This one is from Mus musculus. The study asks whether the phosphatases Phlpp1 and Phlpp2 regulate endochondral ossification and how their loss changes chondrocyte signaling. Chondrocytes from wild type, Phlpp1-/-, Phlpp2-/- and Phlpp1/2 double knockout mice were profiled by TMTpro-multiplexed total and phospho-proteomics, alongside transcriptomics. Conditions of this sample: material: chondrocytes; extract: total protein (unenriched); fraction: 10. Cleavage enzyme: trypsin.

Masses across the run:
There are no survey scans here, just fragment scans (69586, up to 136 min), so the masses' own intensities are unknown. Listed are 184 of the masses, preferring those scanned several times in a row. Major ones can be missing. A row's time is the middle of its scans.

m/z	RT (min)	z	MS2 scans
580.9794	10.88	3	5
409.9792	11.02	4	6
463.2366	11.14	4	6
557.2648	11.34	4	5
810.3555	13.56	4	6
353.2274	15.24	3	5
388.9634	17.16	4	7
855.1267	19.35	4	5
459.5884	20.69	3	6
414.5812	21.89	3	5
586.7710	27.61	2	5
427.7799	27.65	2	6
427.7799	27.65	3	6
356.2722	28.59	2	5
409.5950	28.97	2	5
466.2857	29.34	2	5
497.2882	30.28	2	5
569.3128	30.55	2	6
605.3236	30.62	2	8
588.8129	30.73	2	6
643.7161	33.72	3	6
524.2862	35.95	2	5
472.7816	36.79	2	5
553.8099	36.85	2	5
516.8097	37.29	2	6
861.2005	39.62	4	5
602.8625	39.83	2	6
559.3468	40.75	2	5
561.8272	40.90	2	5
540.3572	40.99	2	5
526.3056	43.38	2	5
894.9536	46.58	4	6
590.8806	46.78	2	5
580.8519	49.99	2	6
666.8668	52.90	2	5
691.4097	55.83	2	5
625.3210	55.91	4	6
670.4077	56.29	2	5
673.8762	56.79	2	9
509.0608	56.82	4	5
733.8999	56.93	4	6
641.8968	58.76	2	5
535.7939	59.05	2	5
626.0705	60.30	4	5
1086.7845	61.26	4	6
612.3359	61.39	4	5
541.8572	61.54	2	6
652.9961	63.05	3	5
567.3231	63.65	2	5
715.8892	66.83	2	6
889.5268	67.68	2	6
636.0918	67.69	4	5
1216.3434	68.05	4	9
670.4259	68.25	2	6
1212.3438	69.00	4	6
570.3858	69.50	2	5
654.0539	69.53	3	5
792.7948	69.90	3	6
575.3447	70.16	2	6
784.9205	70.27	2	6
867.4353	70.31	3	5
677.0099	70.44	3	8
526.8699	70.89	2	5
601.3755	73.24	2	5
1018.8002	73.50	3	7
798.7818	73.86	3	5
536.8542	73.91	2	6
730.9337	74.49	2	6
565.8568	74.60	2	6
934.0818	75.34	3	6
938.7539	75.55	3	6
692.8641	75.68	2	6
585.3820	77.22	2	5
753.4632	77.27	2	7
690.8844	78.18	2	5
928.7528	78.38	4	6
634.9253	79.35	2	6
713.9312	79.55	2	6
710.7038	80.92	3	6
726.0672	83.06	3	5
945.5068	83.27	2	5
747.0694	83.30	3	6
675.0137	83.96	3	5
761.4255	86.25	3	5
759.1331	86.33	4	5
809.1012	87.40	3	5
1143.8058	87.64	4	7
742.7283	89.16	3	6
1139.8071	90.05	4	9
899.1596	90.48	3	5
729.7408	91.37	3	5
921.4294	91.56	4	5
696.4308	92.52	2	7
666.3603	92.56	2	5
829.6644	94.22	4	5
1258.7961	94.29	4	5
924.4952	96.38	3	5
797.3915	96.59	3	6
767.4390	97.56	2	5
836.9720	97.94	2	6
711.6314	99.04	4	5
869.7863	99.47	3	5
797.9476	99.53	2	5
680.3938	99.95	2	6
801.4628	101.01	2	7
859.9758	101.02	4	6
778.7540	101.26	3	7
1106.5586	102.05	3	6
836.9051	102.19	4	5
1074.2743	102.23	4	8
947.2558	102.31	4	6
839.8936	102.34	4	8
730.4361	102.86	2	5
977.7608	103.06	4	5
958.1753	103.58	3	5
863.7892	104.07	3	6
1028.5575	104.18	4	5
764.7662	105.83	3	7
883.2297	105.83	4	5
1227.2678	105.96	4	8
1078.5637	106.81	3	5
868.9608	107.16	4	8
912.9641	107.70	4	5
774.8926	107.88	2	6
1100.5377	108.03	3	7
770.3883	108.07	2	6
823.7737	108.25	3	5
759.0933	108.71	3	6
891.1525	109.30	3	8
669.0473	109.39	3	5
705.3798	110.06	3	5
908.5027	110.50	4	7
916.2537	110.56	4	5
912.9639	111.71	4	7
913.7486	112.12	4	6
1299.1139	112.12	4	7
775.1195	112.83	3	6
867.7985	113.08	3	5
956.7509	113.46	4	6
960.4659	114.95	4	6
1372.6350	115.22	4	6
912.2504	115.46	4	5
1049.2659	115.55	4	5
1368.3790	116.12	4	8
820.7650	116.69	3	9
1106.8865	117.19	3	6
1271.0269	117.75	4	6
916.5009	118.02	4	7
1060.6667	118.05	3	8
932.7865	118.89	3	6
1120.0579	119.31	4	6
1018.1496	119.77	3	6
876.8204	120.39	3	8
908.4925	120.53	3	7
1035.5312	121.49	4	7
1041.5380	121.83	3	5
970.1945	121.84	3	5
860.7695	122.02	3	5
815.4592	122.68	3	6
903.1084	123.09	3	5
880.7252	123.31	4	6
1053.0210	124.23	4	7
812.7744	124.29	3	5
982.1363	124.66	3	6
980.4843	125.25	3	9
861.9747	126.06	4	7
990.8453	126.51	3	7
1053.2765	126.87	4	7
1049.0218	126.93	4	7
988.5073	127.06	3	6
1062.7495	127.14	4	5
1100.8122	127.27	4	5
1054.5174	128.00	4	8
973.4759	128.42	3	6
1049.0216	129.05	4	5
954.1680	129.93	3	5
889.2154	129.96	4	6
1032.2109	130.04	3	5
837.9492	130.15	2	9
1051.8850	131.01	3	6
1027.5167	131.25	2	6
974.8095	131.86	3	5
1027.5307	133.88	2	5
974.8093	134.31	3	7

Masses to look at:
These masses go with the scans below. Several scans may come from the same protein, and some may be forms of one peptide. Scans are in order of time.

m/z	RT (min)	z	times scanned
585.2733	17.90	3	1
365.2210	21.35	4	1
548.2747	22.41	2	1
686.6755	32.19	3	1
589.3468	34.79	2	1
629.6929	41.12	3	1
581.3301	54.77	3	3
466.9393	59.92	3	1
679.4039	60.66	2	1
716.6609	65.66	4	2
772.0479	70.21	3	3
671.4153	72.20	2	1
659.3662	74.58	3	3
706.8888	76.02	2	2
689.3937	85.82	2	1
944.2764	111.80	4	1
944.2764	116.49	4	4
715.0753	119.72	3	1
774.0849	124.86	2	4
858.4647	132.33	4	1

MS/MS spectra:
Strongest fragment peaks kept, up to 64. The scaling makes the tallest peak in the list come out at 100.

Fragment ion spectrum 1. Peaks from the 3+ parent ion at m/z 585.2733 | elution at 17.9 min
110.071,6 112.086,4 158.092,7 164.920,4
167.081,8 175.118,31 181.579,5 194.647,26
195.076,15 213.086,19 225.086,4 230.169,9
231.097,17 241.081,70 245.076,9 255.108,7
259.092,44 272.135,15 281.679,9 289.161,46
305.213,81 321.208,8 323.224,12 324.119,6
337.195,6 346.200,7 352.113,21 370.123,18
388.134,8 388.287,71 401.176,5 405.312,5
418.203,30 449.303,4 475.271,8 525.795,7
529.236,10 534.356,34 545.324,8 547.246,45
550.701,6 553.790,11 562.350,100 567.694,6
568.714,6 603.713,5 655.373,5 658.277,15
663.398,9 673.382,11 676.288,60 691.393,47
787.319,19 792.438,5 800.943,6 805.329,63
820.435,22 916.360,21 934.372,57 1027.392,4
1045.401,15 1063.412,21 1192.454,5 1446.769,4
Peak annotations: y1 at 175.118 | y2 at 289.161 | y3 at 418.203 | y4 at 547.246 | y5 at 676.288 | y6 at 805.329 | y7 at 934.372 | y8 at 1063.412 | y9 at 1192.454 | b2 at 562.350 | b2 2+ at 281.679 | b3 at 691.393 | b3 2+ at 346.200 | b4 at 820.435 | y1-NH3 at 158.092 | y2-NH3 at 272.135 | y3-NH3 at 401.176 | y4-H2O at 529.236 | y5-H2O at 658.277 | y6-H2O at 787.319 | y7-H2O at 916.360 | y8-H2O at 1045.401 | b2-NH3 at 545.324 | b3-H2O at 673.382 | b3-H2O 2+ at 337.195 | a1 at 405.312 | a2 at 534.356 | a3 at 663.398 | a4 at 792.438 | int(EE-CO) at 231.097 | int(EE-H2O) at 241.081 | int(EE) at 259.092 | int(EEE-H2O) at 370.123 | int(EEE) at 388.134 | immonium R-NH3 at 112.086 | intact tag at 305.213
First choice: K[TMTpro]EEEEEEEENR 0.65; [TMTpro]-KEEEEEEEENR 0.35
These differ only in where the modification sits.
From: Protein FAM177A1 (Fam177a1, Q8BR63)

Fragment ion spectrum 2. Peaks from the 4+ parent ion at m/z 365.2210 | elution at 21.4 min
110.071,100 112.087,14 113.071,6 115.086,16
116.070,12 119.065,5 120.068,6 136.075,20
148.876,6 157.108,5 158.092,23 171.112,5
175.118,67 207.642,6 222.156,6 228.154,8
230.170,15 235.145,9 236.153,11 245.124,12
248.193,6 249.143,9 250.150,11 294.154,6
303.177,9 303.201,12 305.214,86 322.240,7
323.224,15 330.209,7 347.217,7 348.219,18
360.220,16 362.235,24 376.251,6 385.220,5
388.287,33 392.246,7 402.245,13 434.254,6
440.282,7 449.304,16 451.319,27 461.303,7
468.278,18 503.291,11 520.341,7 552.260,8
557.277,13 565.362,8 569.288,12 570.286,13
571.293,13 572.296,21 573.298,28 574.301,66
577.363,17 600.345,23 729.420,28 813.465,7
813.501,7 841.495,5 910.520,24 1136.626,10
Peak annotations: y1 at 175.118 | y4 at 402.245 | y5 at 503.291 | y6 at 600.345 | y8 at 813.465 | y9 at 910.520 | b1 at 392.246 | y1-H2O at 157.108 | y1-NH3 at 158.092 | y4-NH3 at 385.220 | b5-NH3 at 841.495 | immonium R-NH3 at 112.087 | intact tag at 305.214
First choice: [TMTpro]-SRPGRPTGGLR 0.98
From: HIRA-interacting protein 3 (Hirip3, Q8BLH7)

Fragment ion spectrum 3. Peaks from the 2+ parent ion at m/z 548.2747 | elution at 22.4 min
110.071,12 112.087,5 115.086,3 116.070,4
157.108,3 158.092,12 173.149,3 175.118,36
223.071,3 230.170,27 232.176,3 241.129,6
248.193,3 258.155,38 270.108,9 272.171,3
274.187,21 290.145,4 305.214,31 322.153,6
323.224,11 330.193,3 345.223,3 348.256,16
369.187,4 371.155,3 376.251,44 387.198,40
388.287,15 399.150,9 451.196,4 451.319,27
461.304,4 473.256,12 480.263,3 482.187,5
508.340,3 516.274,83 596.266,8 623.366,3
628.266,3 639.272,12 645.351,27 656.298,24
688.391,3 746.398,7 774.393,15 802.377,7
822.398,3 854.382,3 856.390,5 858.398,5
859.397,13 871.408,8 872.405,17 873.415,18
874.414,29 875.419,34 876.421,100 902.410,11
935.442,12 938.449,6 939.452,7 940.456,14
Peak annotations: y1 at 175.118 | y2 at 322.153 | y3 at 451.196 | b1 at 376.251 | b4 at 645.351 | b5 at 774.393 | y1-H2O at 157.108 | y1-NH3 at 158.092 | y2-CH4SO at 258.155 | y3-CH4SO at 387.198 | y6-CH4SO at 656.298 | a1 at 348.256 | a5 at 746.398 | prec-CH4SO 2+ at 516.274 | immonium R-NH3 at 112.087 | intact tag at 305.214
First choice: [TMTpro]-APGDEM[Oxidation]R 0.98
From: HIRA-interacting protein 3 (Hirip3, Q8BLH7)

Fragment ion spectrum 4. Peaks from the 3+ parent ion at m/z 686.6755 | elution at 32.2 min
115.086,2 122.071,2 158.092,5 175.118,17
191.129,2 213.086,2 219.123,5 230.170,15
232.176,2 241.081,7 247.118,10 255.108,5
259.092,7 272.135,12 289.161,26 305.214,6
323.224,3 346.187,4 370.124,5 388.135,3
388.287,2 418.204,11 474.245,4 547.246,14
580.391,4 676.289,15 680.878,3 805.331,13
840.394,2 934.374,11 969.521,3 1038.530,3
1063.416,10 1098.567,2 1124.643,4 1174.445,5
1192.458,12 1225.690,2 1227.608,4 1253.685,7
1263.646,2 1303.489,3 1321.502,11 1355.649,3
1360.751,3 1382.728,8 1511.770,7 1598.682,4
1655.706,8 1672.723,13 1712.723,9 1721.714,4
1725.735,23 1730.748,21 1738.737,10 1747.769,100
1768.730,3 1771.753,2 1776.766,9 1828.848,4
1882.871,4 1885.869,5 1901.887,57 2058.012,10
Peak annotations: y1 at 175.118 | y2 at 289.161 | y3 at 418.204 | y4 at 547.246 | y5 at 676.289 | y6 at 805.331 | y7 at 934.374 | y8 at 1063.416 | y9 at 1192.458 | y10 at 1321.502 | b4 at 1124.643 | b5 at 1253.685 | b6 at 1382.728 | b7 at 1511.770 | y1-NH3 at 158.092 | y2-NH3 at 272.135 | y9-H2O at 1174.445 | y10-H2O at 1303.489 | a5 at 1225.690 | prec at 2058.012 | int(EEE-H2O) at 370.124 | int(EEE) at 388.135 | intact tag at 305.214
First choice: [TMTpro]-K[TMTpro]EEEEEEEENR 0.99
From: Protein FAM177A1 (Fam177a1, Q8BR63)

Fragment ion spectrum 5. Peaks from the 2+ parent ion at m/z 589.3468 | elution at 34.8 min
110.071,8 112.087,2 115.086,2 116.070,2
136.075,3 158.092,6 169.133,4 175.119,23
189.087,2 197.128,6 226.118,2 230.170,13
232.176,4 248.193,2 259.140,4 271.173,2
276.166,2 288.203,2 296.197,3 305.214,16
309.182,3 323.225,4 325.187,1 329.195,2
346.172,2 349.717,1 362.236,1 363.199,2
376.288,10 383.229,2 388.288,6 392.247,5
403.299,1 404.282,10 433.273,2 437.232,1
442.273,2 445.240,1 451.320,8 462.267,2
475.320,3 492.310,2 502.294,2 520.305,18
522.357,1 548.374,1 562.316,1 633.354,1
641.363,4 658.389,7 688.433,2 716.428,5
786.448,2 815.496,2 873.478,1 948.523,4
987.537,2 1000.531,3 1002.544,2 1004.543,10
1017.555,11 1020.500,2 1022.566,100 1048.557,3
Peak annotations: y1 at 175.119 | y2 at 276.166 | y3 at 363.199 | y4 at 462.267 | y6 at 658.389 | y7 at 786.448 | b1 at 392.247 | b2 at 520.305 | b4 at 716.428 | b5 at 815.496 | y1-NH3 at 158.092 | y2-NH3 at 259.140 | y3-NH3 at 346.172 | y4-NH3 at 445.240 | y6-NH3 at 641.363 | b2-H2O at 502.294 | a2 at 492.310 | a4 at 688.433 | int(PVV) at 296.197 | int(QPV) at 325.187 | int(PVVS) at 383.229 | immonium R-NH3 at 112.087 | intact tag at 305.214
First choice: [TMTpro]-SQPVVSTR 0.99
From: Protein FAM114A2 (Fam114a2, Q8VE88)

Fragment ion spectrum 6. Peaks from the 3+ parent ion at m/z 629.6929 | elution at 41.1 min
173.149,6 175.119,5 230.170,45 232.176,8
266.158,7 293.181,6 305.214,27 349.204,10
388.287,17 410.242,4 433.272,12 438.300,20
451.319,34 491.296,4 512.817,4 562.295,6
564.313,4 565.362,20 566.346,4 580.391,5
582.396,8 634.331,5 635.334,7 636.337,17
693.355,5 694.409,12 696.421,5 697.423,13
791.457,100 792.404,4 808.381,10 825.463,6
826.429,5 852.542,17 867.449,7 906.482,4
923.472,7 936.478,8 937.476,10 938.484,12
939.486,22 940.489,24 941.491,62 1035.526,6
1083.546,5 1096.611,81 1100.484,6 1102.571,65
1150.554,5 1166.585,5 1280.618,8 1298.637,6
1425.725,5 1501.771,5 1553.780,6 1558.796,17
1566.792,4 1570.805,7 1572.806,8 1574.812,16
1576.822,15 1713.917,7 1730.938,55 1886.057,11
Peak annotations: y1 at 451.319 | y2 at 565.362 | y3 at 694.409 | y4 at 791.457 | y5 at 906.482 | y6 at 1035.526 | y7 at 1150.554 | b2 at 852.542 | b3 2+ at 491.296 | b4 at 1096.611 | intact tag at 305.214
First choice: [TMTpro]-K[TMTpro]DEDPENK[TMTpro] 0.99
From: Protein Red (Ik, Q9Z1M8)

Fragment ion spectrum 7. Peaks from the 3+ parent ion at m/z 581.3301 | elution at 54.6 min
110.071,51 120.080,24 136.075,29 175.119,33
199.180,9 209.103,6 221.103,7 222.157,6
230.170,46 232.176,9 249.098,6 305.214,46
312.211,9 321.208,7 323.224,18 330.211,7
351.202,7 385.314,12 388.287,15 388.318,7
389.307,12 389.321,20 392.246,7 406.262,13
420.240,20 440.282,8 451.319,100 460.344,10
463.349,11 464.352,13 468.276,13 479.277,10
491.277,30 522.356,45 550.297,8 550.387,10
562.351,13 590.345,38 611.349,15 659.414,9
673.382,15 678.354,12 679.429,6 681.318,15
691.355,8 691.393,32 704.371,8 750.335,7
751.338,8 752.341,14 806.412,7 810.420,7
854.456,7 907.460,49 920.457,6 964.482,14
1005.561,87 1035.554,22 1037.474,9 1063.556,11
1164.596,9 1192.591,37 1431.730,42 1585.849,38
Peak annotations: y1 at 451.319 | y2 at 550.387 | y3 at 679.429 | b5 at 907.460 | b6 at 964.482 | b7 at 1063.556 | b8 at 1192.591 | b3-NH3 at 704.371 | a7 at 1035.554 | a8 at 1164.596 | intact tag at 305.214
First choice: [TMTpro]-RMEADGVEVK[TMTpro] 0.98
From: Protein Red (Ik, Q9Z1M8)

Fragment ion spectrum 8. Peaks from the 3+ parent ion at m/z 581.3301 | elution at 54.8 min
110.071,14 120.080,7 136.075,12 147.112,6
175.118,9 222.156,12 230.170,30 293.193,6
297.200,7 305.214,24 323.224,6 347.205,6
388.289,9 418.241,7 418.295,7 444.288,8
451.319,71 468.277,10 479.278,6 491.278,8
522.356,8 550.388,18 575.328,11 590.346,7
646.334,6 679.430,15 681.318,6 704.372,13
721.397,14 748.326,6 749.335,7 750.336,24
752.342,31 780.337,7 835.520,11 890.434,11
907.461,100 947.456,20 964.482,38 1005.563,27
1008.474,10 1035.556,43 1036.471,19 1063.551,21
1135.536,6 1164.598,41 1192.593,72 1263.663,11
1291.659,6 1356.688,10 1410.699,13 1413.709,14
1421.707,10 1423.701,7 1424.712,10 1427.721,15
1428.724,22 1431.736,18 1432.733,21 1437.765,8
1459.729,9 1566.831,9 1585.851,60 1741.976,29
Same precursor as scan 7 and at about the same time. Recurring here: scan 7's b5, b6, b7, b8, y1, y2 and y3.
Peak annotations: y1 at 451.319 | y2 at 550.388 | y3 at 679.430 | y5 at 835.520 | b3 at 721.397 | b5 at 907.461 | b6 at 964.482 | b7 at 1063.551 | b8 at 1192.593 | b9 at 1291.659 | b9 2+ at 646.334 | y9-H2O at 1263.663 | b3-NH3 at 704.372 | b5-NH3 at 890.434 | b6-NH3 at 947.456 | a7 at 1035.556 | a8 at 1164.598 | prec-H2O 3+ at 575.328 | prec at 1741.976 | intact tag at 305.214
First choice: [TMTpro]-RMEADGVEVK[TMTpro] 0.99
From: Protein Red (Ik, Q9Z1M8)

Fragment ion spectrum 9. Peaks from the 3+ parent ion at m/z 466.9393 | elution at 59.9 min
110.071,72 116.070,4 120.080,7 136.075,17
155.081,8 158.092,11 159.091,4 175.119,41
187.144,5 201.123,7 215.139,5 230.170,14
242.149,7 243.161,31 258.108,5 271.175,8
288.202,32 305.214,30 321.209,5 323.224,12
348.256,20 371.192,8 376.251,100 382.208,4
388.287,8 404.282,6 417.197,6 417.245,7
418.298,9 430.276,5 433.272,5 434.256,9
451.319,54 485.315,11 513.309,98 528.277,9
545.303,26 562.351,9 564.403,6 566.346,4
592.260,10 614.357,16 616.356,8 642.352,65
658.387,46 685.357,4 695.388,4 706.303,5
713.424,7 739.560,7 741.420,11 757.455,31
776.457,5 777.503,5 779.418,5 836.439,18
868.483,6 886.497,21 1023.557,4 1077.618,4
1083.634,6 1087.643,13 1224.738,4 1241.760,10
Peak annotations: y1 at 175.119 | y2 at 288.202 | y3 at 417.245 | y4 at 545.303 | y5 at 658.387 | y6 at 757.455 | y7 at 886.497 | y8 at 1023.557 | b1 at 376.251 | b2 at 513.309 | b3 at 642.352 | b4 at 741.420 | y1-NH3 at 158.092 | y2-NH3 at 271.175 | y4-NH3 at 528.277 | y7-H2O at 868.483 | a1 at 348.256 | a2 at 485.315 | a3 at 614.357 | a4 at 713.424 | int(LQ) at 242.149 | int(QE) at 258.108 | int(LQE) at 371.192 | immonium H at 110.071 | intact tag at 305.214
First choice: [TMTpro]-AHEVLQELR 0.99
From: F-box only protein 28 (Fbxo28, Q8BIG4)

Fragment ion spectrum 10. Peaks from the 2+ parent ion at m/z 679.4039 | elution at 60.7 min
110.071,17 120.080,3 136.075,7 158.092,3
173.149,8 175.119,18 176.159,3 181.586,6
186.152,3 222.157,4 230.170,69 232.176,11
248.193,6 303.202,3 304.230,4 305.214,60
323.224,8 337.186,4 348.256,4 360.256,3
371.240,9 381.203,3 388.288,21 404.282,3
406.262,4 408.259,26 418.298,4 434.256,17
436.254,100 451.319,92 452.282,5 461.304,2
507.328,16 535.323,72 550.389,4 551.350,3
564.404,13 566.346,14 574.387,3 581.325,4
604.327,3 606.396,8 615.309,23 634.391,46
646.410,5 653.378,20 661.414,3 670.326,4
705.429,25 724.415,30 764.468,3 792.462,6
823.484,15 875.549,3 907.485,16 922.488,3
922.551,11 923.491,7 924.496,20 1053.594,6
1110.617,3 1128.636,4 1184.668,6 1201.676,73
Peak annotations: y1 at 451.319 | y2 at 566.346 | y3 at 653.378 | y4 at 724.415 | y5 at 823.484 | y6 at 922.551 | b1 at 436.254 | b2 at 535.323 | b3 at 634.391 | b4 at 705.429 | b5 at 792.462 | b6 at 907.485 | a1 at 408.259 | a2 at 507.328 | a3 at 606.396 | a5 at 764.468 | intact tag at 305.214
First choice: [TMTpro]-MVVASDK[TMTpro] 0.99
From: Monofunctional C1-tetrahydrofolate synthase, mitochondrial (Mthfd1l, Q3V3R1)

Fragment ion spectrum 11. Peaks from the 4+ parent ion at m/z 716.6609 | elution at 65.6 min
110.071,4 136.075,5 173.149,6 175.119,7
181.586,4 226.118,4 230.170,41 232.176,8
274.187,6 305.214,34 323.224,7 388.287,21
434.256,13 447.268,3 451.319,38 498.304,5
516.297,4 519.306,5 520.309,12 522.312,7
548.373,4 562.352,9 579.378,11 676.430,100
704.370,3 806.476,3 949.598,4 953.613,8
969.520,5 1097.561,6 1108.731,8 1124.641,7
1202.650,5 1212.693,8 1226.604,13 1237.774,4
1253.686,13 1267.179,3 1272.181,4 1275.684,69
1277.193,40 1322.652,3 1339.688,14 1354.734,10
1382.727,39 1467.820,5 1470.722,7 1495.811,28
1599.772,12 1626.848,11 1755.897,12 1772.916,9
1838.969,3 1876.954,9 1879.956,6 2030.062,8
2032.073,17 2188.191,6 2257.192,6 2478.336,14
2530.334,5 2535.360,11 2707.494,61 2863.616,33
Peak annotations: y1 at 451.319 | y2 at 579.378 | y3 at 676.430 | y4 at 1108.731 | y5 at 1237.774 | b1 at 434.256 | b3 2+ at 498.304 | b4 at 1124.641 | b5 at 1253.686 | b6 at 1382.727 | b7 at 1495.811 | b8 at 1626.848 | b9 at 1755.897 | b10 at 2188.191 | y2-NH3 at 562.352 | a6 at 1354.734 | a7 at 1467.820 | prec at 2863.616 | int(LMEK[TMTpro]) at 806.476 | intact tag at 305.214
First choice: [TMTpro]-EK[TMTpro]EEEELMEK[TMTpro]PQK[TMTpro] 0.99
From: Protein Red (Ik, Q9Z1M8)

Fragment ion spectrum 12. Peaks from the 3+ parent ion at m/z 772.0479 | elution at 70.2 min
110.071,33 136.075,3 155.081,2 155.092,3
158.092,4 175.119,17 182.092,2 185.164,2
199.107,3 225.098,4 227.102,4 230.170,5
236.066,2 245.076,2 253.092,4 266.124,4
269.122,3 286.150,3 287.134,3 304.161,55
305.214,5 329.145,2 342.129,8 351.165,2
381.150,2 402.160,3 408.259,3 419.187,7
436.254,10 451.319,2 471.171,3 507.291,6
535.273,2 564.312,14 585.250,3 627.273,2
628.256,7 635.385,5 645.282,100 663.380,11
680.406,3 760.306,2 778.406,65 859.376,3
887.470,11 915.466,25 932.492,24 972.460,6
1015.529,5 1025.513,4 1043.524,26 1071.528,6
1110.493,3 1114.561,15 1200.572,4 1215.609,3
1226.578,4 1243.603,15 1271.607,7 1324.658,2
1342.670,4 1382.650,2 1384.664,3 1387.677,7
Peak annotations: y1 at 175.119 | y2 at 304.161 | y3 at 419.187 | y5 at 645.282 | y6 at 760.306 | y7 at 859.376 | y8 at 972.460 | y9 at 1071.528 | y10 at 1200.572 | y11 at 1271.607 | b1 at 436.254 | b2 at 507.291 | b3 at 564.312 | b4 at 663.380 | b5 at 778.406 | b6 at 915.466 | b7 at 1043.524 | b8 at 1114.561 | b9 at 1243.603 | b10 at 1342.670 | y1-NH3 at 158.092 | y2-H2O at 286.150 | y2-NH3 at 287.134 | y3-NH3 at 402.160 | y5-H2O at 627.273 | y5-NH3 at 628.256 | y12-NH3 at 1382.650 | b7-H2O at 1025.513 | b9-NH3 at 1226.578 | b10-H2O at 1324.658 | a1 at 408.259 | a4 at 635.385 | a6 at 887.470 | a7 at 1015.529 | a9 at 1215.609 | int(PE-CO) at 199.107 | int(DH-CO) at 225.098 | int(PE) at 227.102 | int(ED) at 245.076 | int(DH) at 253.092 | int(HQ) at 266.124 | int(QAE) at 329.145 | int(DPE) at 342.129 | int(DHQ) at 381.150 | int(PEDE) at 471.171 | immonium H at 110.071 | intact tag at 305.214
First choice: [TMTpro]-MAGVDHQAEVIVDPEDER 0.99
From: Bystin (Bysl, O54825)

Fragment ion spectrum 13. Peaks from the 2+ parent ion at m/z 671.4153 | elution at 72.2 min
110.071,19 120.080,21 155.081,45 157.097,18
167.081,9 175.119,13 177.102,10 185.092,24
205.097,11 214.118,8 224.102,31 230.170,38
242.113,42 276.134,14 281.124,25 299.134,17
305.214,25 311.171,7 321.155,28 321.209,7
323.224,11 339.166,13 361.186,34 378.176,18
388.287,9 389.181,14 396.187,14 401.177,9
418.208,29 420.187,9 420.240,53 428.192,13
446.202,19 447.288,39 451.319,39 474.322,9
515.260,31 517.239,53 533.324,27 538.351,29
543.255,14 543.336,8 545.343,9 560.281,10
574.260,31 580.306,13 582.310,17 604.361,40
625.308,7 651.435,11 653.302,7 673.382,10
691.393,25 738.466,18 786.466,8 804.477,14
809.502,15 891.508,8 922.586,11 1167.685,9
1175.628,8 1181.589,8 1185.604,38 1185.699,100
Peak annotations: y1 at 451.319 | y2 at 538.351 | y3 at 651.435 | y4 at 738.466 | y5 at 809.502 | y6 at 922.586 | b1 at 420.240 | b2 at 533.324 | b3 at 604.361 | b4 at 691.393 | b5 at 804.477 | b6 at 891.508 | b4-H2O at 673.382 | b5-H2O at 786.466 | intact tag at 305.214
First choice: [TMTpro]-DLASLSK[TMTpro] 0.99
From: Protein FAM114A2 (Fam114a2, Q8VE88)

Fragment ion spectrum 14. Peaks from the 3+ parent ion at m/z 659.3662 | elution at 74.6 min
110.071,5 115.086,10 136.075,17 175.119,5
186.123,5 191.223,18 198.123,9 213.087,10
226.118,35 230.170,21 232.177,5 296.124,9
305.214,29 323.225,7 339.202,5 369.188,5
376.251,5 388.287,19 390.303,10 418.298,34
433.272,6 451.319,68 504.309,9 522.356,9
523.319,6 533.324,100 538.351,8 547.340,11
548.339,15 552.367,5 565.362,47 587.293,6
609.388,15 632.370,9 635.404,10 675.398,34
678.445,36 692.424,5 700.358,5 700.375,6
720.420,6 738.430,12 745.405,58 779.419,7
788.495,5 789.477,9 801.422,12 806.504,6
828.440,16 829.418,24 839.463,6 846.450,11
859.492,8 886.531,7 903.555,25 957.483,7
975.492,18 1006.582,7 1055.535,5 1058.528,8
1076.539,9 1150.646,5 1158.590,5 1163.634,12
Peak annotations: no ion series assigned
First choice: unknown

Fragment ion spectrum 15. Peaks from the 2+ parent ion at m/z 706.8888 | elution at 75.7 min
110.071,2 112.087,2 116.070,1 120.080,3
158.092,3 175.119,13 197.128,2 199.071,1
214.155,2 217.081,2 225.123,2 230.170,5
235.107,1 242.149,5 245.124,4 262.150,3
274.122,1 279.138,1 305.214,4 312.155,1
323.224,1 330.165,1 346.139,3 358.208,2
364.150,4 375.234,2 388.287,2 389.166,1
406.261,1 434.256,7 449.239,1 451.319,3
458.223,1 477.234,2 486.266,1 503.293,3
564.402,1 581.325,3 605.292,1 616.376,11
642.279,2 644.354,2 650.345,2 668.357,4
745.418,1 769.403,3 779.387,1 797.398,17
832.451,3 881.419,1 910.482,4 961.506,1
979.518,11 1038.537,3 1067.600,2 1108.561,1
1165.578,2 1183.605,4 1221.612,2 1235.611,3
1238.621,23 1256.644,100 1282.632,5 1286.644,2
Peak annotations: y1 at 175.119 | y2 at 262.150 | y3 at 375.234 | y4 at 503.293 | y5 at 616.376 | y6 at 745.418 | y7 at 832.451 | y8 at 979.518 | b1 at 434.256 | b2 at 581.325 | b3 at 668.357 | b4 at 797.398 | b5 at 910.482 | b6 at 1038.537 | y1-NH3 at 158.092 | y2-NH3 at 245.124 | y3-NH3 at 358.208 | y4-NH3 at 486.266 | y8-H2O at 961.506 | b3-H2O at 650.345 | b4-H2O at 779.387 | a1 at 406.261 | a4 at 769.403 | int(SEI-H2O) at 312.155 | int(SEI) at 330.165 | int(FSE-H2O) at 346.139 | int(FSE) at 364.150 | int(SEIQ) at 458.223 | int(FSEI) at 477.234 | immonium R-NH3 at 112.087 | immonium F at 120.080 | intact tag at 305.214
First choice: [TMTpro]-EFSEIQLSR 0.99
From: Monofunctional C1-tetrahydrofolate synthase, mitochondrial (Mthfd1l, Q3V3R1)

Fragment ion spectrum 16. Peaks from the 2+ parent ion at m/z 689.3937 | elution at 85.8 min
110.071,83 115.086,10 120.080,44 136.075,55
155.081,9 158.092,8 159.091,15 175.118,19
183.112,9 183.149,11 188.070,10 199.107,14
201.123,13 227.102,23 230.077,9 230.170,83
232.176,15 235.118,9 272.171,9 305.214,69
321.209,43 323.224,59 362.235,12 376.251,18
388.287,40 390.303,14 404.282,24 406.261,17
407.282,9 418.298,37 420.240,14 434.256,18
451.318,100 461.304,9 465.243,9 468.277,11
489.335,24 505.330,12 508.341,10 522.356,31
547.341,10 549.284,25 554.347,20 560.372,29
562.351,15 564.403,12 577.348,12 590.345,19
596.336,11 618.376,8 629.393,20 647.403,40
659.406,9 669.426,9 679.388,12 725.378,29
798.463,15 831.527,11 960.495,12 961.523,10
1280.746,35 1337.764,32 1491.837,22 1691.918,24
Peak annotations: no ion series assigned
First choice: none found

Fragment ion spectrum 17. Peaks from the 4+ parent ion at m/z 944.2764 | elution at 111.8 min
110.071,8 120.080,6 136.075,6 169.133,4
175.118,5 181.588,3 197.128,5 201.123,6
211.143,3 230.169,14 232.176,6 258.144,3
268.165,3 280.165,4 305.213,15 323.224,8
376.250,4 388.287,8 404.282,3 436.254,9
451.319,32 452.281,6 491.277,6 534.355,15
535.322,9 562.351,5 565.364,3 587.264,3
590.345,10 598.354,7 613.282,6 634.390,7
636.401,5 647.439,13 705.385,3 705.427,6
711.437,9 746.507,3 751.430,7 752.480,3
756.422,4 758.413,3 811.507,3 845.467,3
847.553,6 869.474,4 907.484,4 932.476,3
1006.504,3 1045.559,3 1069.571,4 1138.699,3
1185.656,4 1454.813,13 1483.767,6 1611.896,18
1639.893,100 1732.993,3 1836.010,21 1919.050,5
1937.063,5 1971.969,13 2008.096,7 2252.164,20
Compared with scan 10, this peptide measures about 2416.28 Da heavier. Recurring here: scan 10's b1, b2, b3, b4, b6 and y1.
Peak annotations: y1 at 451.319 | y2 at 598.354 | y3 at 711.437 | b1 at 436.254 | b2 at 535.322 | b3 at 634.390 | b4 at 705.427 | b6 at 907.484 | b8 at 1454.813 | b9 2+ at 756.422 | b10 at 1639.893 | b12 at 1836.010 | b13 at 1937.063 | b14 at 2008.096 | b16 at 2252.164 | y2-CH4SO at 534.355 | y3-CH4SO at 647.439 | y4-CH4SO at 746.507 | y5-CH4SO at 847.553 | b13-H2O at 1919.050 | a10 at 1611.896 | int(PV-CO) at 169.133 | int(PV) at 197.128 | int(VT) at 201.123 | int(VAS) at 258.144 | int(PVTAED) at 613.282 | intact tag at 305.213
First choice: [TMTpro]-MVVASDK[TMTpro]DGQPVTAEDLGVTGALTVLM[Oxidation]K[TMTpro] 0.99
From: Monofunctional C1-tetrahydrofolate synthase, mitochondrial (Mthfd1l, Q3V3R1)

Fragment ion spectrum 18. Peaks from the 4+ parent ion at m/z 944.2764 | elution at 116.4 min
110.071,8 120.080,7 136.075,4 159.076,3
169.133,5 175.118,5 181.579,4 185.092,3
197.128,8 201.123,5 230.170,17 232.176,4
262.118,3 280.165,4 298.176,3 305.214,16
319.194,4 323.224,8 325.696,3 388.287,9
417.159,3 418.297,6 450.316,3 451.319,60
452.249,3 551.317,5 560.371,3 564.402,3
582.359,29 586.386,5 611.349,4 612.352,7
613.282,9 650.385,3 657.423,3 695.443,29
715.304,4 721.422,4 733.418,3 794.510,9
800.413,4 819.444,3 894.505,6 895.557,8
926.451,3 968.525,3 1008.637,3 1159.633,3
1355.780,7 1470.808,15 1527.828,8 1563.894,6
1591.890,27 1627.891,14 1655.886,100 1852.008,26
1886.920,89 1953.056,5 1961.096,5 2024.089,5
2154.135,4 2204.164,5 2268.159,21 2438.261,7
Peak annotations: y1 at 451.319 | y2 at 582.359 | y3 at 695.443 | y4 at 794.510 | y5 at 895.557 | y6 at 1008.637 | b1 at 452.249 | b2 at 551.317 | b3 at 650.385 | b4 at 721.422 | b7 at 1355.780 | b8 at 1470.808 | b9 at 1527.828 | b10 at 1655.886 | b12 at 1852.008 | b13 at 1953.056 | b14 at 2024.089 | b16 at 2268.159 | b18 at 2438.261 | b3-CH4SO at 586.386 | b4-CH4SO at 657.423 | b10-CH4SO at 1591.890 | b10-H2O 2+ at 819.444 | b13-NH3 2+ at 968.525 | b16-CH4SO at 2204.164 | a10 at 1627.891 | int(AS) at 159.076 | int(PV-CO) at 169.133 | int(PV) at 197.128 | int(VT) at 201.123 | int(PVT-H2O) at 280.165 | int(PVT) at 298.176 | int(TAED) at 417.159 | int(PVTAED) at 613.282 | int(K[TMTpro]DGQ) at 733.418 | intact tag at 305.214
First choice: [TMTpro]-M[Oxidation]VVASDK[TMTpro]DGQPVTAEDLGVTGALTVLMK[TMTpro] 0.99
From: Monofunctional C1-tetrahydrofolate synthase, mitochondrial (Mthfd1l, Q3V3R1)

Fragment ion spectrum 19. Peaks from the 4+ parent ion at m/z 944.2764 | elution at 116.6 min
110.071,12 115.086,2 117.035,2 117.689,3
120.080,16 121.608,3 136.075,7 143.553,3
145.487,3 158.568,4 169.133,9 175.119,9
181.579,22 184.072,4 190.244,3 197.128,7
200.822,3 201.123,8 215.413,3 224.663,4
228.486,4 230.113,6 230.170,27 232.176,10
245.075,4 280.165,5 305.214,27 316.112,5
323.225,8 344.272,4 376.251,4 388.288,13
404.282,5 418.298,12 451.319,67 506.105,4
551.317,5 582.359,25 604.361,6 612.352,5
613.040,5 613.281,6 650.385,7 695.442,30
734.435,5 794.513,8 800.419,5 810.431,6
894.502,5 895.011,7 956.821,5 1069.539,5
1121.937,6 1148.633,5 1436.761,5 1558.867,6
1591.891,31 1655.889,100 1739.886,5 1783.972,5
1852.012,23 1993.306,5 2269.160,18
Same precursor as scan 18 and at about the same time. Shared peaks include scan 18's b2, b3, b10, b12, y1, y2, y3 and y4.
Peak annotations: y1 at 451.319 | y2 at 582.359 | y3 at 695.442 | y4 at 794.513 | b2 at 551.317 | b3 at 650.385 | b10 at 1655.889 | b12 at 1852.012 | b10-CH4SO at 1591.891 | int(TGA) at 230.113 | int(AED) at 316.112 | int(PVTAED) at 613.281 | intact tag at 305.214
First choice: [TMTpro]-M[Oxidation]VVASDK[TMTpro]DGQPVTAEDLGVTGALTVLMK[TMTpro] 0.90
From: Monofunctional C1-tetrahydrofolate synthase, mitochondrial (Mthfd1l, Q3V3R1)

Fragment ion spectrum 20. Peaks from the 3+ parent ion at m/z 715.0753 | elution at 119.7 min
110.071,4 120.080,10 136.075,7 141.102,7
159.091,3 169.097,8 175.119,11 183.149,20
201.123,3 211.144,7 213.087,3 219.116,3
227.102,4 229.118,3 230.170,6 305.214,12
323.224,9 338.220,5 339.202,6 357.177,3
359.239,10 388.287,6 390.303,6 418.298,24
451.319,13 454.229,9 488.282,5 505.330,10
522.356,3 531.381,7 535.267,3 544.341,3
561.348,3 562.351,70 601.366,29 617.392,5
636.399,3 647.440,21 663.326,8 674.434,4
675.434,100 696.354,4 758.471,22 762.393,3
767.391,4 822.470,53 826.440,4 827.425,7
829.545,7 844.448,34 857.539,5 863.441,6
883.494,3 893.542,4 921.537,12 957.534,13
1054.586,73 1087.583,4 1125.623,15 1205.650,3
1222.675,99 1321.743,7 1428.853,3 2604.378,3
Peak annotations: y1 at 175.119 | y3 at 359.239 | y4 at 488.282 | y5 at 601.366 | y7 at 844.448 | y8 at 957.534 | y9 at 1054.586 | y10 at 1125.623 | y11 at 1222.675 | y12 at 1321.743 | b1 at 418.298 | b2 at 505.330 | b3 at 562.351 | b4 at 675.434 | b5 at 822.470 | b6 at 921.537 | y7-H2O at 826.440 | y7-NH3 at 827.425 | y11-NH3 at 1205.650 | b3-H2O at 544.341 | b5-CH4SO at 758.471 | b6-CH4SO at 857.539 | a1 at 390.303 | a4 at 647.440 | a6 at 893.542 | int(PA-CO) at 141.102 | int(PA) at 169.097 | int(PI-CO) at 183.149 | int(DL-CO) at 201.123 | int(PI) at 211.144 | int(DL) at 229.118 | int(PIQ) at 339.202 | int(IQD) at 357.177 | int(PIQD) at 454.229 | int(PIQDLE) at 696.354 | intact tag at 305.214
First choice: [TMTpro]-LSGIM[Oxidation]VPAPIQDLEALR 0.99
From: Ataxin-10 (Atxn10, P28658)

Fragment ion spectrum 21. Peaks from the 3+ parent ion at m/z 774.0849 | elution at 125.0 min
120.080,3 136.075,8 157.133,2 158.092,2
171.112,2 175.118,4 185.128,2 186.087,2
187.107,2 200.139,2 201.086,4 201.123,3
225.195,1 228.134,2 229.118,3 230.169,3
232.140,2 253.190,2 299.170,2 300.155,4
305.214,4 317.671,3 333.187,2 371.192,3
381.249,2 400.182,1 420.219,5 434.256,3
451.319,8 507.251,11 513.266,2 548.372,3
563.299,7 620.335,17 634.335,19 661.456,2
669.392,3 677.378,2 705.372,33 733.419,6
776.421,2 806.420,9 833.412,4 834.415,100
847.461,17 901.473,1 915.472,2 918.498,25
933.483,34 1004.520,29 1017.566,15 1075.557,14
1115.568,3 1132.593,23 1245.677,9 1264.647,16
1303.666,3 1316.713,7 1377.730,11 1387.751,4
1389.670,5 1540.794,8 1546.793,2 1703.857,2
Peak annotations: y1 at 175.118 | y2 at 232.140 | y3 at 333.187 | y4 at 420.219 | y5 at 507.251 | y6 at 620.335 | y7 at 733.419 | y8 at 847.461 | y9 at 918.498 | y10 at 1017.566 | y11 at 1132.593 | y12 at 1245.677 | y13 at 1316.713 | y14 at 1387.751 | b1 at 434.256 | b2 at 563.299 | b3 at 634.335 | b4 at 705.372 | b5 at 834.415 | b6 at 933.483 | b7 at 1004.520 | b8 at 1075.557 | b10 at 1303.666 | y1-NH3 at 158.092 | y9-NH3 at 901.473 | y11-NH3 at 1115.568 | b6-H2O at 915.472 | a4 at 677.378 | a5 at 806.420 | int(AL-CO) at 157.133 | int(VA) at 171.112 | int(AL) at 185.128 | int(AN) at 186.087 | int(NI-CO) at 200.139 | int(EA) at 201.086 | int(IS) at 201.123 | int(NI) at 228.134 | int(EV) at 229.118 | int(ANI) at 299.170 | int(AEV) at 300.155 | int(AAEV) at 371.192 | int(DVAN) at 400.182 | intact tag at 305.214
First choice: [TMTpro]-EEAAEVAALDVANIISSTGR 0.99
From: HIRA-interacting protein 3 (Hirip3, Q8BLH7)

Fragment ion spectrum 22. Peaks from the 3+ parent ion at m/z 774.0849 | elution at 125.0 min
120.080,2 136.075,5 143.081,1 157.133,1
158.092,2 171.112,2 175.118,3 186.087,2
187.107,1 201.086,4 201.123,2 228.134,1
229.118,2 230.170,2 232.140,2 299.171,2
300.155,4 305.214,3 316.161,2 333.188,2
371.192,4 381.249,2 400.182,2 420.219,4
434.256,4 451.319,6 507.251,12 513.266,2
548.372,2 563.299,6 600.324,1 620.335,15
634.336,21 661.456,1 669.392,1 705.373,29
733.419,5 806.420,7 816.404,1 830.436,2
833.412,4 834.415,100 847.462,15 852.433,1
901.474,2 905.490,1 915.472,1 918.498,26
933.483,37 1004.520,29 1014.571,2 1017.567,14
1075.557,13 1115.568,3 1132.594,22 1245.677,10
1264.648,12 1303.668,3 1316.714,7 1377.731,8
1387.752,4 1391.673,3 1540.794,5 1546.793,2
Same precursor as scan 21 and at about the same time. The peaks in common include scan 21's y7, y8, y9, y10, y11, y12, y13 and y14.
Peak annotations: y1 at 175.118 | y2 at 232.140 | y3 at 333.188 | y4 at 420.219 | y5 at 507.251 | y6 at 620.335 | y7 at 733.419 | y8 at 847.462 | y9 at 918.498 | y10 at 1017.567 | y11 at 1132.594 | y12 at 1245.677 | y13 at 1316.714 | y14 at 1387.752 | b1 at 434.256 | b2 at 563.299 | b3 at 634.336 | b4 at 705.373 | b5 at 834.415 | b6 at 933.483 | b7 at 1004.520 | b8 at 1075.557 | b10 at 1303.668 | y1-NH3 at 158.092 | y3-NH3 at 316.161 | y8-NH3 at 830.436 | y9-NH3 at 901.474 | y11-NH3 at 1115.568 | b5-H2O at 816.404 | b6-H2O at 915.472 | a5 at 806.420 | a6 at 905.490 | int(AA) at 143.081 | int(VA) at 171.112 | int(AN) at 186.087 | int(EA) at 201.086 | int(IS) at 201.123 | int(NI) at 228.134 | int(EV) at 229.118 | int(ANI) at 299.171 | int(AEV) at 300.155 | int(AAEV) at 371.192 | int(DVAN) at 400.182 | intact tag at 305.214
First choice: [TMTpro]-EEAAEVAALDVANIISSTGR 0.99
From: HIRA-interacting protein 3 (Hirip3, Q8BLH7)

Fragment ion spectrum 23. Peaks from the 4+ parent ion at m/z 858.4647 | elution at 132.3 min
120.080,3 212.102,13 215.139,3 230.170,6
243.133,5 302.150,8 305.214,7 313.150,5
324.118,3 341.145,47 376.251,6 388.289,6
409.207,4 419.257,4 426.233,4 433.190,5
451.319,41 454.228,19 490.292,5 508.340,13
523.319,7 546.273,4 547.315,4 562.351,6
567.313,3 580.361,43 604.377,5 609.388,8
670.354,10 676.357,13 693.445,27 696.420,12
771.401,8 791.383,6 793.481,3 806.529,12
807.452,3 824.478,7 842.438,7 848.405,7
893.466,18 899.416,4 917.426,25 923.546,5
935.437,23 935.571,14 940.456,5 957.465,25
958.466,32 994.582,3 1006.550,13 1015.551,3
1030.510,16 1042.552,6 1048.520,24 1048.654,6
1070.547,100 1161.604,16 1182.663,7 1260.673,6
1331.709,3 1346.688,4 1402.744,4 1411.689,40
Peak annotations: y1 at 451.319 | y2 at 508.340 | y3 at 609.388 | y4 at 696.420 | y5 at 824.478 | y6 at 923.546 | y7 at 994.582 | y9 at 1182.663 | b1 at 419.257 | b2 at 490.292 | b3 at 547.315 | b4 at 676.357 | b5 at 791.383 | b6 at 848.405 | b7 at 935.437 | b8 at 1048.520 | b9 at 1161.604 | b10 at 1260.673 | b11 at 1331.709 | b12 at 1402.744 | y5-NH3 at 807.452 | b7-H2O at 917.426 | b8-H2O at 1030.510 | int(PFG) at 302.150 | int(PFGM) at 433.190 | int(PFGML) at 546.273 | immonium F at 120.080 | intact tag at 305.214
First choice: [TMTpro]-NAGEN[Deamidated]GSLLVAAPFGMLSTISTAVQSTGK[TMTpro] 0.99
From: Protein FAM114A2 (Fam114a2, Q8VE88)

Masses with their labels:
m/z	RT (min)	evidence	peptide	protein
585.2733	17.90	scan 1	K[TMTpro]EEEEEEEENR (site uncertain)	Fam177a1
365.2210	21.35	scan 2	[TMTpro]-SRPGRPTGGLR	Hirip3
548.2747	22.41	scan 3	[TMTpro]-APGDEM[Oxidation]R	Hirip3
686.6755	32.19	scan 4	[TMTpro]-K[TMTpro]EEEEEEEENR	Fam177a1
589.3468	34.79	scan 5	[TMTpro]-SQPVVSTR	Fam114a2
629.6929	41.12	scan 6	[TMTpro]-K[TMTpro]DEDPENK[TMTpro]	Ik
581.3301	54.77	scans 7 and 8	[TMTpro]-RMEADGVEVK[TMTpro]	Ik
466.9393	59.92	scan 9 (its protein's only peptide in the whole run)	[TMTpro]-AHEVLQELR	Fbxo28 (rests on one peptide)
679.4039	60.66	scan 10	[TMTpro]-MVVASDK[TMTpro]	Mthfd1l
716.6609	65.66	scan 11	[TMTpro]-EK[TMTpro]EEEELMEK[TMTpro]PQK[TMTpro]	Ik
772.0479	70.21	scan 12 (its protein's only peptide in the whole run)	[TMTpro]-MAGVDHQAEVIVDPEDER	Bysl (rests on one peptide)
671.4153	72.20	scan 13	[TMTpro]-DLASLSK[TMTpro]	Fam114a2
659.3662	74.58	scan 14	no label	-
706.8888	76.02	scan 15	[TMTpro]-EFSEIQLSR	Mthfd1l
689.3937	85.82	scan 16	no label	-
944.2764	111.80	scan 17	[TMTpro]-MVVASDK[TMTpro]DGQPVTAEDLGVTGALTVLM[Oxidation]K[TMTpro]	Mthfd1l
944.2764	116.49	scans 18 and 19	[TMTpro]-M[Oxidation]VVASDK[TMTpro]DGQPVTAEDLGVTGALTVLMK[TMTpro]	Mthfd1l
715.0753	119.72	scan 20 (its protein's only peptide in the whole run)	[TMTpro]-LSGIM[Oxidation]VPAPIQDLEALR	Atxn10 (rests on one peptide)
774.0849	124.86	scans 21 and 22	[TMTpro]-EEAAEVAALDVANIISSTGR	Hirip3
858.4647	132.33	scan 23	[TMTpro]-NAGEN[Deamidated]GSLLVAAPFGMLSTISTAVQSTGK[TMTpro]	Fam114a2

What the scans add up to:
- Scans 2, 3, 21 and 22: 3 peptides of HIRA-interacting protein 3 (Hirip3, Q8BLH7). These scans cover residues 2-8, 269-279 and 530-549 of its 601 residues.
- Scans 5, 13 and 23: 3 peptides of Protein FAM114A2 (Fam114a2, Q8VE88). These scans cover residues 34-41, 135-163 and 423-429 of its 497 residues.
- Scans 6, 7, 8 and 11: 3 peptides of Protein Red (Ik, Q9Z1M8). These scans cover residues 182-194, 198-205 and 544-553 of its 557 residues.
- Scans 10, 15, 17, 18 and 19: 3 peptides of Monofunctional C1-tetrahydrofolate synthase, mitochondrial (Mthfd1l, Q3V3R1). These scans cover residues 530-538 and 631-658 of its 977 residues.